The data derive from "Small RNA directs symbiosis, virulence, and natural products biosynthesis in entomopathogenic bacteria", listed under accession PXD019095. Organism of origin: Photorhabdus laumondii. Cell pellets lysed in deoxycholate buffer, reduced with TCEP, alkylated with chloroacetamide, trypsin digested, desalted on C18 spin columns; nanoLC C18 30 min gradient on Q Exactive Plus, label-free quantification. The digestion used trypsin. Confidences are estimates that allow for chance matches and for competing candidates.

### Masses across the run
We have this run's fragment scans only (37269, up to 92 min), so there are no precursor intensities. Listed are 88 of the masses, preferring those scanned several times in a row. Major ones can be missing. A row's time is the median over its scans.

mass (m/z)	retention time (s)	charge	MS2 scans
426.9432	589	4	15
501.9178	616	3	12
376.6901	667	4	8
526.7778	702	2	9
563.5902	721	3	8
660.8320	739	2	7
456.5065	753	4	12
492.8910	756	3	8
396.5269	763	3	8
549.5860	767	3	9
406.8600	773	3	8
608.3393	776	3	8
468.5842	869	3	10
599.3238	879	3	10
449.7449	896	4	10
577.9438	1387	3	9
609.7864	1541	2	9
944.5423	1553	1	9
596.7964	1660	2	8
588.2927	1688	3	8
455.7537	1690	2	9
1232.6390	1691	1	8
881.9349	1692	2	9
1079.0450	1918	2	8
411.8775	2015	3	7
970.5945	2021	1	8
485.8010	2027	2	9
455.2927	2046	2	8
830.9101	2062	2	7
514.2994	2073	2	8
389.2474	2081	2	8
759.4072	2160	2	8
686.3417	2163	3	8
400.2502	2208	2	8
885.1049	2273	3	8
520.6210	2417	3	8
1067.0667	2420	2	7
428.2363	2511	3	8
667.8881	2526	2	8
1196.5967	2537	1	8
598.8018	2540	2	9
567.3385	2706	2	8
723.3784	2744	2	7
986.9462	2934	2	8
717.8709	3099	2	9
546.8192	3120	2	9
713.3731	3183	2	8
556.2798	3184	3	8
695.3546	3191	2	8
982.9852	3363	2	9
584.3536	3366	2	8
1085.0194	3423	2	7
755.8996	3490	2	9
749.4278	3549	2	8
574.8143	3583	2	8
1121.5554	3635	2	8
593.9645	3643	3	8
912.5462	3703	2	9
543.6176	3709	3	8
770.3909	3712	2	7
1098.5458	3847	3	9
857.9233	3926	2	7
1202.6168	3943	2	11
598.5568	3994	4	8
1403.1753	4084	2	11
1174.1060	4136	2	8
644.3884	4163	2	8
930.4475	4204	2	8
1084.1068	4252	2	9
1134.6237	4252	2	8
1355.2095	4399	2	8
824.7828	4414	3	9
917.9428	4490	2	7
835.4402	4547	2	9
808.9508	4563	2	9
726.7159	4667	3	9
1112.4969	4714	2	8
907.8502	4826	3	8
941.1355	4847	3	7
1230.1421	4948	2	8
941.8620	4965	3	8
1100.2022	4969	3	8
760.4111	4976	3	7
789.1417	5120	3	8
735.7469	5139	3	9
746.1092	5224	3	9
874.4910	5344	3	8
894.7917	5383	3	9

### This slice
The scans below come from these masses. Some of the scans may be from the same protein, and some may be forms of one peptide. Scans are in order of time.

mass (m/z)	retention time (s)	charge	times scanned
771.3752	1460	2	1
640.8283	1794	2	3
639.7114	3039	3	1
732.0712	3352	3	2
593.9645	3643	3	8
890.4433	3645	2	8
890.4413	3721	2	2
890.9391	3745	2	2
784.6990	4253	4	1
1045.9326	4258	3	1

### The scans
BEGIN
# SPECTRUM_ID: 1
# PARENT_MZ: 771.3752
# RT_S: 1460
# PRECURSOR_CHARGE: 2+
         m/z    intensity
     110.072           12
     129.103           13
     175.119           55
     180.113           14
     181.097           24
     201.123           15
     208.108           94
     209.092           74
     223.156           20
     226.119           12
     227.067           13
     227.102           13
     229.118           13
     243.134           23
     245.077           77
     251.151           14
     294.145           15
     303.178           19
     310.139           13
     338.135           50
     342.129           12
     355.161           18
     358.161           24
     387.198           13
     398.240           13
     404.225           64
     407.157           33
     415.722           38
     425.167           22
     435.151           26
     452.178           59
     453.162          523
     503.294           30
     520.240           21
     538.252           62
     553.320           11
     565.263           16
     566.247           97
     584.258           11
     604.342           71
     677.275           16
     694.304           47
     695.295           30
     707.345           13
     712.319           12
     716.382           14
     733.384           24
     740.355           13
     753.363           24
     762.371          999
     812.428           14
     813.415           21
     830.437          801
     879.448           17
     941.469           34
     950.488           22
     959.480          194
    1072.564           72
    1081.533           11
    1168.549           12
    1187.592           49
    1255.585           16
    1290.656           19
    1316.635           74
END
Peptide candidates:
1. QPEDLEPETVTQR: 99%
Source protein: Glucokinase (glk, Q7N6Y0)
Explained peaks:
| m/z | ion |
|---|---|
| 175.12 | y1 |
| 201.12 | internal TV |
| 208.11 | b2-H2O |
| 209.09 | b2-NH3 |
| 226.12 | b2 |
| 227.07 | internal ED-H2O |
| 227.10 | internal PE |
| 229.12 | internal DL |
| 243.13 | internal LE |
| 245.08 | internal ED |
| 303.18 | y2 |
| 338.14 | b3-NH3 |
| 342.13 | internal PED |
| 355.16 | b3 |
| 358.16 | internal EDL |
| 387.20 | y3-NH3 |
| 404.23 | y3 |
| 415.72 | y7++ |
| 452.18 | b4-H2O |
| 453.16 | b4-NH3 |
| 503.29 | y4 |
| 565.26 | b5-H2O |
| 566.25 | b5-NH3 |
| 584.26 | internal PEDLE |
| 604.34 | y5 |
| 694.30 | b6-H2O |
| 695.30 | b6-NH3 |
| 707.35 | y12++ |
| 712.32 | b6 |
| 733.38 | y6 |
| 762.37 | parent-H2O++ |
| 812.43 | y7-H2O |
| 813.42 | y7-NH3 |
| 830.44 | y7 |
| 941.47 | y8-H2O |
| 959.48 | y8 |
| 1072.56 | y9 |
| 1187.59 | y10 |
| 1316.64 | y11 |

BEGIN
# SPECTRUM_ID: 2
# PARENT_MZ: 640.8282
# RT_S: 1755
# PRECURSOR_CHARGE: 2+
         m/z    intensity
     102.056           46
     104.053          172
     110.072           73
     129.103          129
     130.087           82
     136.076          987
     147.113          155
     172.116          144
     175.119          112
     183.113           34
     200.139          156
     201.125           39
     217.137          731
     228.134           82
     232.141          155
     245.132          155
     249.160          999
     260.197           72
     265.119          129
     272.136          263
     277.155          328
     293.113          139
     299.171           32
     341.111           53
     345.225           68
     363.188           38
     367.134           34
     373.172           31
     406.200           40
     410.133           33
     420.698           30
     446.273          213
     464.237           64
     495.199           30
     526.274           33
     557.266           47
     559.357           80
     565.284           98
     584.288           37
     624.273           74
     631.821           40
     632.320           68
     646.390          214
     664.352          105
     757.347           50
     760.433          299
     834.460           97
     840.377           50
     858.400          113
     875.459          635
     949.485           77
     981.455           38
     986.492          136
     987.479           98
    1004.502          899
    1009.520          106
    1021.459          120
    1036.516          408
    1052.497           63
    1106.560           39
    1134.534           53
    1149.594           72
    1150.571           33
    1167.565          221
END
Peptide candidates:
1. MLSDGLVTTSEK: 90%
Source protein: Peptidase A2 domain-containing protein (GPY51_15580, A0A6L9JR12)
Explained peaks:
| m/z | ion |
|---|---|
| 102.06 | imm E |
| 104.05 | imm M |
| 129.10 | y1-H2O |
| 130.09 | y1-NH3 |
| 147.11 | y1 |
| 217.14 | a2 |
| 245.13 | b2 |
| 363.19 | y3 |
| 373.17 | internal LSDG |
| 464.24 | y4 |
| 565.28 | y5 |
| 631.82 | parent-H2O++ |
| 664.35 | y6 |
| 834.46 | y8 |
| 949.49 | y9 |
| 987.48 | b10-H2O |
| 1036.52 | y10 |
| 1134.53 | b11 |
| 1149.59 | y11 |
Probably co-isolated: IYEDNSLTIGR (2+), giving y1 175.12, y2 232.14, b2 277.16, y3 345.23, b3 406.20, y4 446.27, y5 559.36, y6 646.39, y7 760.43, y8 875.46, y9 1004.50, y10 1167.57

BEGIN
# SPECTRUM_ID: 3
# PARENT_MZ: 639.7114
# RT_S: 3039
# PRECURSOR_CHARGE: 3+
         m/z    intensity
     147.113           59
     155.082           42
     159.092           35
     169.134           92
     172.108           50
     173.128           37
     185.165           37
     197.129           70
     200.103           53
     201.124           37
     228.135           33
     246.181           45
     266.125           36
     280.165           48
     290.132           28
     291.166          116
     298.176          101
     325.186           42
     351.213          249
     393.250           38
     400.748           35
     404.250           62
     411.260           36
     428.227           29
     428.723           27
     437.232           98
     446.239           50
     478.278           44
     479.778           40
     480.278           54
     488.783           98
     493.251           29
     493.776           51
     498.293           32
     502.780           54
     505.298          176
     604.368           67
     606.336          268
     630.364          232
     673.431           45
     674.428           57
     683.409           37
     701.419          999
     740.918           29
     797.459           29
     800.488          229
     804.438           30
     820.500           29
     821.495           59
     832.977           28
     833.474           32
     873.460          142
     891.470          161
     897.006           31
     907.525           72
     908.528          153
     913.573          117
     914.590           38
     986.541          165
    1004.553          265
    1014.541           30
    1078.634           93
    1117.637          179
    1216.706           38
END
Peptide candidates:
1. LNIHQPTSIIVPVTISGK: 99%
Source protein: Peptidase A2 domain-containing protein (GPY51_15580, A0A6L9JR12)
Explained peaks:
| m/z | ion |
|---|---|
| 147.11 | y1 |
| 169.13 | internal VP-CO |
| 173.13 | internal SI-CO |
| 197.13 | internal VP |
| 201.12 | internal SI |
| 228.14 | b2 |
| 266.13 | internal HQ |
| 280.17 | internal PVT-H2O |
| 291.17 | y3 |
| 298.18 | internal PVT |
| 351.21 | y7++ |
| 400.75 | y8++ |
| 404.25 | y4 |
| 411.26 | internal PVTI |
| 437.23 | b8-H2O++ |
| 446.24 | b8++ |
| 478.28 | b4 |
| 493.25 | internal NIHQ |
| 493.78 | b9-H2O++ |
| 498.29 | internal PVTIS |
| 502.78 | b9++ |
| 505.30 | y5 |
| 604.37 | y6 |
| 606.34 | b5 |
| 683.41 | y7-H2O |
| 701.42 | y7 |
| 800.49 | y8 |
| 804.44 | b7 |
| 873.46 | b8-H2O |
| 891.47 | b8 |
| 913.57 | y9 |
| 914.59 | y9 13C |
| 986.54 | b9-H2O |
| 1004.55 | b9 |
| 1117.64 | b10 |
| 1216.71 | b11 |

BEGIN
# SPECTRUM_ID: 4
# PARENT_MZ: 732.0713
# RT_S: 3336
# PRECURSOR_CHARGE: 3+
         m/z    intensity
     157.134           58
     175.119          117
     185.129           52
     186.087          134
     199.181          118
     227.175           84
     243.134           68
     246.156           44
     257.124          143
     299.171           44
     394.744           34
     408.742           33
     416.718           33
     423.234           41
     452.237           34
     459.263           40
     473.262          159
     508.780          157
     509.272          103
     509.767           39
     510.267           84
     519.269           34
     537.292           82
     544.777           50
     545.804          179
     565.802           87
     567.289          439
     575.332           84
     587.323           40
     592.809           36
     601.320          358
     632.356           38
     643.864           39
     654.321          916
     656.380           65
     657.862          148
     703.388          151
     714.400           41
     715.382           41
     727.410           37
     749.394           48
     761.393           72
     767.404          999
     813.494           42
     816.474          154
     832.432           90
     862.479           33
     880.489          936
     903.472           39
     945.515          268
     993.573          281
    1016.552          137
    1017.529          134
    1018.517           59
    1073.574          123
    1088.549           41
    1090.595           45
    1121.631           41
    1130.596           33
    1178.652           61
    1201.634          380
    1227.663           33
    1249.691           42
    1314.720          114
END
Peptide candidates: none found

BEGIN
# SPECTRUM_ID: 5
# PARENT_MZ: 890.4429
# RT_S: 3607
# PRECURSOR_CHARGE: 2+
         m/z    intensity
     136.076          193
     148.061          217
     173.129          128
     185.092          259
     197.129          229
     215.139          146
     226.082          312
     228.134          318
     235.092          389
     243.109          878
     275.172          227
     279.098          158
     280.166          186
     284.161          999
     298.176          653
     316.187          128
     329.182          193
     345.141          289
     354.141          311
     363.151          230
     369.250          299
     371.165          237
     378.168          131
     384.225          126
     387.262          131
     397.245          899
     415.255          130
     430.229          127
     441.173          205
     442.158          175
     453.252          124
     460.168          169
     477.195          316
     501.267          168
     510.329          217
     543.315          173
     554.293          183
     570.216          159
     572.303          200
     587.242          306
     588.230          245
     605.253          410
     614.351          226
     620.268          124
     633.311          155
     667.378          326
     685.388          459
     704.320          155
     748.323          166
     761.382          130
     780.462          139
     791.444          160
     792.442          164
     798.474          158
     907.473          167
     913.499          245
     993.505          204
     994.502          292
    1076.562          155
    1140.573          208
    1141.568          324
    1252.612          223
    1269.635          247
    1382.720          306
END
Peptide candidates:
1. ITTVQAAIDYVQNQSE: 99%
Source protein: Acyl carrier protein (acpP, A0A6L9JMI5)
Explained peaks:
| m/z | ion |
|---|---|
| 136.08 | imm Y |
| 148.06 | y1 |
| 197.13 | b2-H2O |
| 215.14 | b2 |
| 228.13 | internal VQ |
| 235.09 | y2 |
| 243.11 | internal QN |
| 279.10 | internal DY |
| 298.18 | b3-H2O |
| 316.19 | b3 |
| 329.18 | internal TVQ |
| 345.14 | y3-H2O |
| 363.15 | y3 |
| 371.17 | internal QNQ |
| 378.17 | internal DYV |
| 384.23 | internal QAAI |
| 387.26 | a4 |
| 397.25 | b4-H2O |
| 415.26 | b4 |
| 430.23 | internal TTVQ |
| 460.17 | y4-NH3 |
| 477.20 | y4 |
| 543.32 | b5 |
| 587.24 | y5-H2O |
| 588.23 | y5-NH3 |
| 605.25 | y5 |
| 614.35 | b6 |
| 667.38 | b7-H2O |
| 685.39 | b7 |
| 704.32 | y6 |
| 780.46 | b8-H2O |
| 798.47 | b8 |
| 913.50 | b9 |
| 1076.56 | b10 |
Probably co-isolated: SPVIIQFSNGGAAFIAGK (2+), giving b2 185.09, y3 275.17, b3 284.16, b5 510.33, y9 791.44

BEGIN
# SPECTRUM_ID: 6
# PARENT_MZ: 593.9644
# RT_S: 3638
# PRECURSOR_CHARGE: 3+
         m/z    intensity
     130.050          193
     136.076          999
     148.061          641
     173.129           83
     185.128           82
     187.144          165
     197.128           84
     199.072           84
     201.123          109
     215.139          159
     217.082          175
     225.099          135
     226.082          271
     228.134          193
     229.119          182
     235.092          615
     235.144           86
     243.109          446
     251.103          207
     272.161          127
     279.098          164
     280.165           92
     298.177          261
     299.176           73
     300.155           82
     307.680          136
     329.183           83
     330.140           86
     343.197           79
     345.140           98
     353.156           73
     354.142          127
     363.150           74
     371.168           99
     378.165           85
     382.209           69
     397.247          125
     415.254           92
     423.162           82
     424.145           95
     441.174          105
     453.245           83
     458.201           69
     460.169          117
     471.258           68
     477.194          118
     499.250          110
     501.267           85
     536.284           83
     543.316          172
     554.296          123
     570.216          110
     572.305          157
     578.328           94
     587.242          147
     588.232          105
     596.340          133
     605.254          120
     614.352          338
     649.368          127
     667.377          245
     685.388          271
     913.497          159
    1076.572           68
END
The same neutral mass as scan 5, in a different charge state. Recurring here: that scan's b7, b9, b10, y1, y2, y3, y4 and y5.
Peptide candidates:
1. ITTVQAAIDYVQNQSE: 99%
Source protein: Acyl carrier protein (acpP, A0A6L9JMI5)
Explained peaks:
| m/z | ion |
|---|---|
| 130.05 | y1-H2O |
| 136.08 | imm Y |
| 148.06 | y1 |
| 173.13 | internal TV-CO |
| 185.13 | internal AI |
| 187.14 | a2 |
| 197.13 | b2-H2O |
| 201.12 | internal TV |
| 215.14 | b2 |
| 217.08 | y2-H2O |
| 228.13 | internal VQ |
| 229.12 | internal ID |
| 235.09 | y2 |
| 243.11 | internal QN |
| 251.10 | internal DY-CO |
| 279.10 | internal DY |
| 298.18 | b3-H2O |
| 299.18 | internal VQA |
| 300.16 | internal AID |
| 329.18 | internal TVQ |
| 330.14 | internal NQS |
| 345.14 | y3-H2O |
| 363.15 | y3 |
| 371.17 | internal QNQ |
| 378.17 | internal DYV |
| 397.25 | b4-H2O |
| 415.25 | b4 |
| 458.20 | internal QNQS |
| 460.17 | y4-NH3 |
| 477.19 | y4 |
| 543.32 | b5 |
| 587.24 | y5-H2O |
| 588.23 | y5-NH3 |
| 596.34 | b6-H2O |
| 605.25 | y5 |
| 614.35 | b6 |
| 667.38 | b7-H2O |
| 685.39 | b7 |
| 913.50 | b9 |
| 1076.57 | b10 |

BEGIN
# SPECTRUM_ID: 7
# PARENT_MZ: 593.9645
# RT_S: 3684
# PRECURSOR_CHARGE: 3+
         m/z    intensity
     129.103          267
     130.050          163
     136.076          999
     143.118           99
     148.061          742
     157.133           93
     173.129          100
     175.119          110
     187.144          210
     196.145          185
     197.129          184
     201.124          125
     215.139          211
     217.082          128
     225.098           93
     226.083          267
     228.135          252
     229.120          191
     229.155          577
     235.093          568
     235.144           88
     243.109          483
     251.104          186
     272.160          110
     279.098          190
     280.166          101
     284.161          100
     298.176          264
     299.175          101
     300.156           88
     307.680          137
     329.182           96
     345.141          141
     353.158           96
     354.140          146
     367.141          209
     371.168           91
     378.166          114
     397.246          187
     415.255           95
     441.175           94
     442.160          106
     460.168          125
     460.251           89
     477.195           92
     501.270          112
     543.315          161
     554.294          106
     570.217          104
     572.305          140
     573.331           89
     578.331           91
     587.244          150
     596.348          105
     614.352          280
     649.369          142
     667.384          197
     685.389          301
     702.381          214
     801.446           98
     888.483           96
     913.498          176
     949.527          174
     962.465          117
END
The same precursor as scan 6. The peaks in common include scan 6's b4, b5, b6, b7, b9, y1, y2 and y4.
Peptide candidates:
1. ITTVQAAIDYVQNQSE: 99%
Source protein: Acyl carrier protein (acpP, A0A6L9JMI5)
Explained peaks:
| m/z | ion |
|---|---|
| 130.05 | y1-H2O |
| 136.08 | imm Y |
| 148.06 | y1 |
| 173.13 | internal TV-CO |
| 187.14 | a2 |
| 197.13 | b2-H2O |
| 201.12 | internal TV |
| 215.14 | b2 |
| 217.08 | y2-H2O |
| 228.14 | internal VQ |
| 229.12 | internal ID |
| 235.09 | y2 |
| 243.11 | internal QN |
| 251.10 | internal DY-CO |
| 279.10 | internal DY |
| 298.18 | b3-H2O |
| 299.18 | internal VQA |
| 300.16 | internal AID |
| 329.18 | internal TVQ |
| 345.14 | y3-H2O |
| 371.17 | internal QNQ |
| 378.17 | internal DYV |
| 397.25 | b4-H2O |
| 415.26 | b4 |
| 460.17 | y4-NH3 |
| 477.20 | y4 |
| 543.32 | b5 |
| 587.24 | y5-H2O |
| 614.35 | b6 |
| 667.38 | b7-H2O |
| 685.39 | b7 |
| 913.50 | b9 |

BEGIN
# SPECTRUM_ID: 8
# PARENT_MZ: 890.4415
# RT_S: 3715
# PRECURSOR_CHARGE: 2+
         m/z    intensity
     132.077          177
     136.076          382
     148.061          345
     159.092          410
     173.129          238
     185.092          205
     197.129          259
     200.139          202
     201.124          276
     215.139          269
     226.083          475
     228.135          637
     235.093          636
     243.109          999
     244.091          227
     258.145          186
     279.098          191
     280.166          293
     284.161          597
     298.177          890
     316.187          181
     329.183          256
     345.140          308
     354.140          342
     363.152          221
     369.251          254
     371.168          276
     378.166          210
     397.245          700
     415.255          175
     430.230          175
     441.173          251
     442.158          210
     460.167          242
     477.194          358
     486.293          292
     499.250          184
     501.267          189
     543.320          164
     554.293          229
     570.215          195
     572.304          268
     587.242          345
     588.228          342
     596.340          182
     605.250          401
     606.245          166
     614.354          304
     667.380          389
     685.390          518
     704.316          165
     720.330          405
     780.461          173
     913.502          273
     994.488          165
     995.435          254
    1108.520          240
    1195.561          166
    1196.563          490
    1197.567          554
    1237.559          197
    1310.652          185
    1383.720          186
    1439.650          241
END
The same precursor as scan 5, but 2 min later. Shared peaks include scan 5's b7, b9, y1, y2, y3, y4, y5 and y6.
Peptide candidates:
1. ITTVQAAIDYVQNQSE: 99%
Source protein: Acyl carrier protein (acpP, A0A6L9JMI5)
Explained peaks:
| m/z | ion |
|---|---|
| 136.08 | imm Y |
| 148.06 | y1 |
| 173.13 | internal TV-CO |
| 197.13 | b2-H2O |
| 200.14 | internal VQ-CO |
| 201.12 | internal TV |
| 215.14 | b2 |
| 228.14 | internal VQ |
| 235.09 | y2 |
| 243.11 | internal QN |
| 279.10 | internal DY |
| 298.18 | b3-H2O |
| 316.19 | b3 |
| 329.18 | internal TVQ |
| 345.14 | y3-H2O |
| 363.15 | y3 |
| 371.17 | internal QNQ |
| 378.17 | internal DYV |
| 397.25 | b4-H2O |
| 415.26 | b4 |
| 430.23 | internal TTVQ |
| 460.17 | y4-NH3 |
| 477.19 | y4 |
| 543.32 | b5 |
| 587.24 | y5-H2O |
| 588.23 | y5-NH3 |
| 596.34 | b6-H2O |
| 605.25 | y5 |
| 606.25 | y5 13C |
| 614.35 | b6 |
| 667.38 | b7-H2O |
| 685.39 | b7 |
| 704.32 | y6 |
| 780.46 | b8-H2O |
| 913.50 | b9 |
| 1237.56 | y11 |

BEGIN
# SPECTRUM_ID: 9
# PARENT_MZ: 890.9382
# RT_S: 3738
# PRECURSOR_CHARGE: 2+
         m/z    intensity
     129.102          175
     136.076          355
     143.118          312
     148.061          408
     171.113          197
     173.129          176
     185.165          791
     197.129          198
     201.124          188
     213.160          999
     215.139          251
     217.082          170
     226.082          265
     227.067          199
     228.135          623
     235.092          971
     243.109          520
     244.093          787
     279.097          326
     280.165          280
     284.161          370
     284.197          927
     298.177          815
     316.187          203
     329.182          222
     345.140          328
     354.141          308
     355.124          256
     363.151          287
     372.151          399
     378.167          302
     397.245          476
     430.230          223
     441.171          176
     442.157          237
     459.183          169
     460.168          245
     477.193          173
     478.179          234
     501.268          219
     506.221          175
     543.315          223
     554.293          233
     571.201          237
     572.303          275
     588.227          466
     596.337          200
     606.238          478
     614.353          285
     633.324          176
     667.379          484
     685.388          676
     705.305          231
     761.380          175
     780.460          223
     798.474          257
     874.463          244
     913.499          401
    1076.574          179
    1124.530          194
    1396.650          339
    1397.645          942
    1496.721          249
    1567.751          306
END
Relative to scan 7, this peptide measures about 0.99 Da heavier. Shared peaks include that scan's b2, b5, b6, b7, b9, y1 and y2. Shifted by that mass: scan 7's y4 to 478.18.
Peptide candidates:
1. ITTVQAAIDYVQN[+0.9840]QSE: 65%
2. ITTVQAAIDYVQ[+0.9840]NQSE: 30%
The fragments leave the site open.
Source protein: Acyl carrier protein (acpP, A0A6L9JMI5)
Explained peaks for the leading candidate:
| m/z | ion |
|---|---|
| 136.08 | imm Y |
| 148.06 | y1 |
| 173.13 | internal TV-CO |
| 197.13 | b2-H2O |
| 201.12 | internal TV |
| 215.14 | b2 |
| 217.08 | y2-H2O |
| 228.14 | internal VQ |
| 235.09 | y2 |
| 244.09 | internal QN[+0.9840] |
| 279.10 | internal DY |
| 298.18 | b3-H2O |
| 316.19 | b3 |
| 329.18 | internal TVQ |
| 345.14 | y3-H2O |
| 363.15 | y3 |
| 372.15 | internal QN[+0.9840]Q |
| 378.17 | internal DYV |
| 397.25 | b4-H2O |
| 430.23 | internal TTVQ |
| 459.18 | internal QN[+0.9840]QS |
| 460.17 | y4-H2O |
| 478.18 | y4 |
| 506.22 | internal DYVQ |
| 543.32 | b5 |
| 588.23 | y5-H2O |
| 596.34 | b6-H2O |
| 606.24 | y5 |
| 614.35 | b6 |
| 667.38 | b7-H2O |
| 685.39 | b7 |
| 705.31 | y6 |
| 780.46 | b8-H2O |
| 798.47 | b8 |
| 913.50 | b9 |

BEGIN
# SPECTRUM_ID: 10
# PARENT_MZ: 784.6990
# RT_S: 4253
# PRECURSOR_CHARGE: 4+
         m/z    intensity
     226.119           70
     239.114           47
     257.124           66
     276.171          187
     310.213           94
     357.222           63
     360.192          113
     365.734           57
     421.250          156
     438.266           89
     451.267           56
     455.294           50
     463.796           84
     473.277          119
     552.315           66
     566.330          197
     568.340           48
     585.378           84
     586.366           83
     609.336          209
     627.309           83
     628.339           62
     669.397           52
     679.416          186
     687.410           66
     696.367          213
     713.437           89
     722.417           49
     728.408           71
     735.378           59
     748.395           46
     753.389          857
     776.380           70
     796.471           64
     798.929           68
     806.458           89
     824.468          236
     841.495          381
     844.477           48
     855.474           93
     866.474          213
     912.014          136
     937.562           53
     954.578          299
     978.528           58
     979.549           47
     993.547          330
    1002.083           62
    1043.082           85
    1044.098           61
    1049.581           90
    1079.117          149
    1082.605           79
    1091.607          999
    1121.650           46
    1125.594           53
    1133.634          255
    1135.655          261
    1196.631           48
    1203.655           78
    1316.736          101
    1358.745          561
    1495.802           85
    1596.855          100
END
Peptide candidates:
1. FKPLVQQIPVYLITHPQPGLLGSGTYLR: 99%
Source protein: Glucokinase (glk, Q7N6Y0)
Explained peaks:
| m/z | ion |
|---|---|
| 226.12 | internal PQ |
| 239.11 | internal TH |
| 257.12 | internal QQ |
| 276.17 | b2 |
| 310.21 | internal PLV |
| 357.22 | b6++ |
| 360.19 | internal PVY |
| 421.25 | b7++ |
| 438.27 | internal PLVQ |
| 451.27 | y3 |
| 473.28 | internal IPVY |
| 552.32 | y4 |
| 566.33 | internal PLVQQ |
| 585.38 | b5 |
| 586.37 | internal PVYLI |
| 609.34 | y5 |
| 679.42 | internal PLVQQI |
| 687.41 | internal PVYLIT |
| 696.37 | y6 |
| 713.44 | b6 |
| 735.38 | y7-H2O |
| 753.39 | y7 |
| 798.93 | y15++ |
| 824.47 | b7-NH3 |
| 841.50 | b7 |
| 855.47 | y16++ |
| 866.47 | y8 |
| 912.01 | y17++ |
| 954.58 | b8 |
| 993.55 | y18++ |
| 1002.08 | b17++ |
| 1043.08 | y19++ |
| 1079.12 | b19++ |
| 1082.61 | y20-H2O++ |
| 1091.61 | y20++ |
| 1133.63 | y11 |
| 1135.66 | b20++ |
| 1203.66 | y22-NH3++ |
| 1316.74 | y24-H2O++ |
| 1358.75 | y13 |
| 1495.80 | y14 |
| 1596.86 | y15 |

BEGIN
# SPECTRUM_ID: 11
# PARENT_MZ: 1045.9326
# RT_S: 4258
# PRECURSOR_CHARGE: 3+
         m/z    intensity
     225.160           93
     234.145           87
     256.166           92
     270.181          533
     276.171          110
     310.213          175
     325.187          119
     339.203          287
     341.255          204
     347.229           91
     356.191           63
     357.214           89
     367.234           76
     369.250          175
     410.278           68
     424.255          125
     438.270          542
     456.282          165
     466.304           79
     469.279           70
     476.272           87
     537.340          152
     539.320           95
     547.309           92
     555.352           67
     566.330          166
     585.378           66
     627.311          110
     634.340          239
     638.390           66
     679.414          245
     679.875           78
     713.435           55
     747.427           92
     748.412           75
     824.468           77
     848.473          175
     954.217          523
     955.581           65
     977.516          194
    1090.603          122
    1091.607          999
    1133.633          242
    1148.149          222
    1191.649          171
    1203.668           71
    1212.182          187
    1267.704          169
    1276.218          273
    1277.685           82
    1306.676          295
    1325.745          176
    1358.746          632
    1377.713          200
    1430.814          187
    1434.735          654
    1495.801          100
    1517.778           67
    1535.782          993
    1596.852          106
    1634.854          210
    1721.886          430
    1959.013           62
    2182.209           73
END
Same neutral mass as scan 10, in a different charge state and at about the same time. Recurring here: that scan's b2, b5, b6, y11, y13, y14, y15 and y20++.
Peptide candidates:
1. FKPLVQQIPVYLITHPQPGLLGSGTYLR: 90%
Source protein: Glucokinase (glk, Q7N6Y0)
Explained peaks:
| m/z | ion |
|---|---|
| 276.17 | b2 |
| 310.21 | internal PLV |
| 339.20 | internal QIP |
| 356.19 | internal VQQ |
| 438.27 | internal PLVQ |
| 469.28 | b4-NH3 |
| 566.33 | internal PLVQQ |
| 585.38 | b5 |
| 679.41 | internal PLVQQI |
| 679.88 | y13++ |
| 713.44 | b6 |
| 748.41 | y14++ |
| 824.47 | b7-NH3 |
| 848.47 | y8-H2O |
| 954.22 | y26+++ |
| 1091.61 | y20++ |
| 1133.63 | y11 |
| 1148.15 | y21++ |
| 1203.67 | y22-NH3++ |
| 1212.18 | y22++ |
| 1267.70 | y23-NH3++ |
| 1276.22 | y23++ |
| 1325.75 | y24++ |
| 1358.75 | y13 |
| 1430.81 | y26++ |
| 1495.80 | y14 |
| 1596.85 | y15 |
| 2182.21 | y20 |
Probably co-isolated: IGVVSVTGADTLETLSAELSK (2+), giving y2 234.15, b3 270.18, y3 347.23, b4 369.25, b5 456.28, y4 476.27, y5 547.31, b6 555.35, y6 634.34, y7 747.43, y9 977.52, y10 1090.60, y11 1191.65, y12 1306.68, y13 1377.71, y14 1434.74, y15 1535.78, y16 1634.85, y17 1721.89

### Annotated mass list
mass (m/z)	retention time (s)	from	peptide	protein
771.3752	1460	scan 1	QPEDLEPETVTQR	glk
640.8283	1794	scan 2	MLSDGLVTTSEK	Peptidase A2 domain-containing protein (A0A6L9JR12)
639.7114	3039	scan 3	LNIHQPTSIIVPVTISGK	Peptidase A2 domain-containing protein (A0A6L9JR12)
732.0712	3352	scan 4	unlabelled	-
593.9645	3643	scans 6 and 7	ITTVQAAIDYVQNQSE	acpP
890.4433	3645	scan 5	ITTVQAAIDYVQNQSE	acpP
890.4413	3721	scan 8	ITTVQAAIDYVQNQSE	acpP
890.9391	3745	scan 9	ITTVQAAIDYVQN[+0.9840]QSE (site uncertain)	acpP
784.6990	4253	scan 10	FKPLVQQIPVYLITHPQPGLLGSGTYLR	glk
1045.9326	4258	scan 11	FKPLVQQIPVYLITHPQPGLLGSGTYLR	glk

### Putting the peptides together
- Scans 1, 10 and 11: 2 peptides of Glucokinase (glk, Q7N6Y0). These scans cover residues 209-221 and 287-314 of its 321 residues.
- Scans 2 and 3: 2 peptides of Peptidase A2 domain-containing protein (GPY51_15580, A0A6L9JR12). These scans cover residues 44-61 and 100-111 of its 398 residues.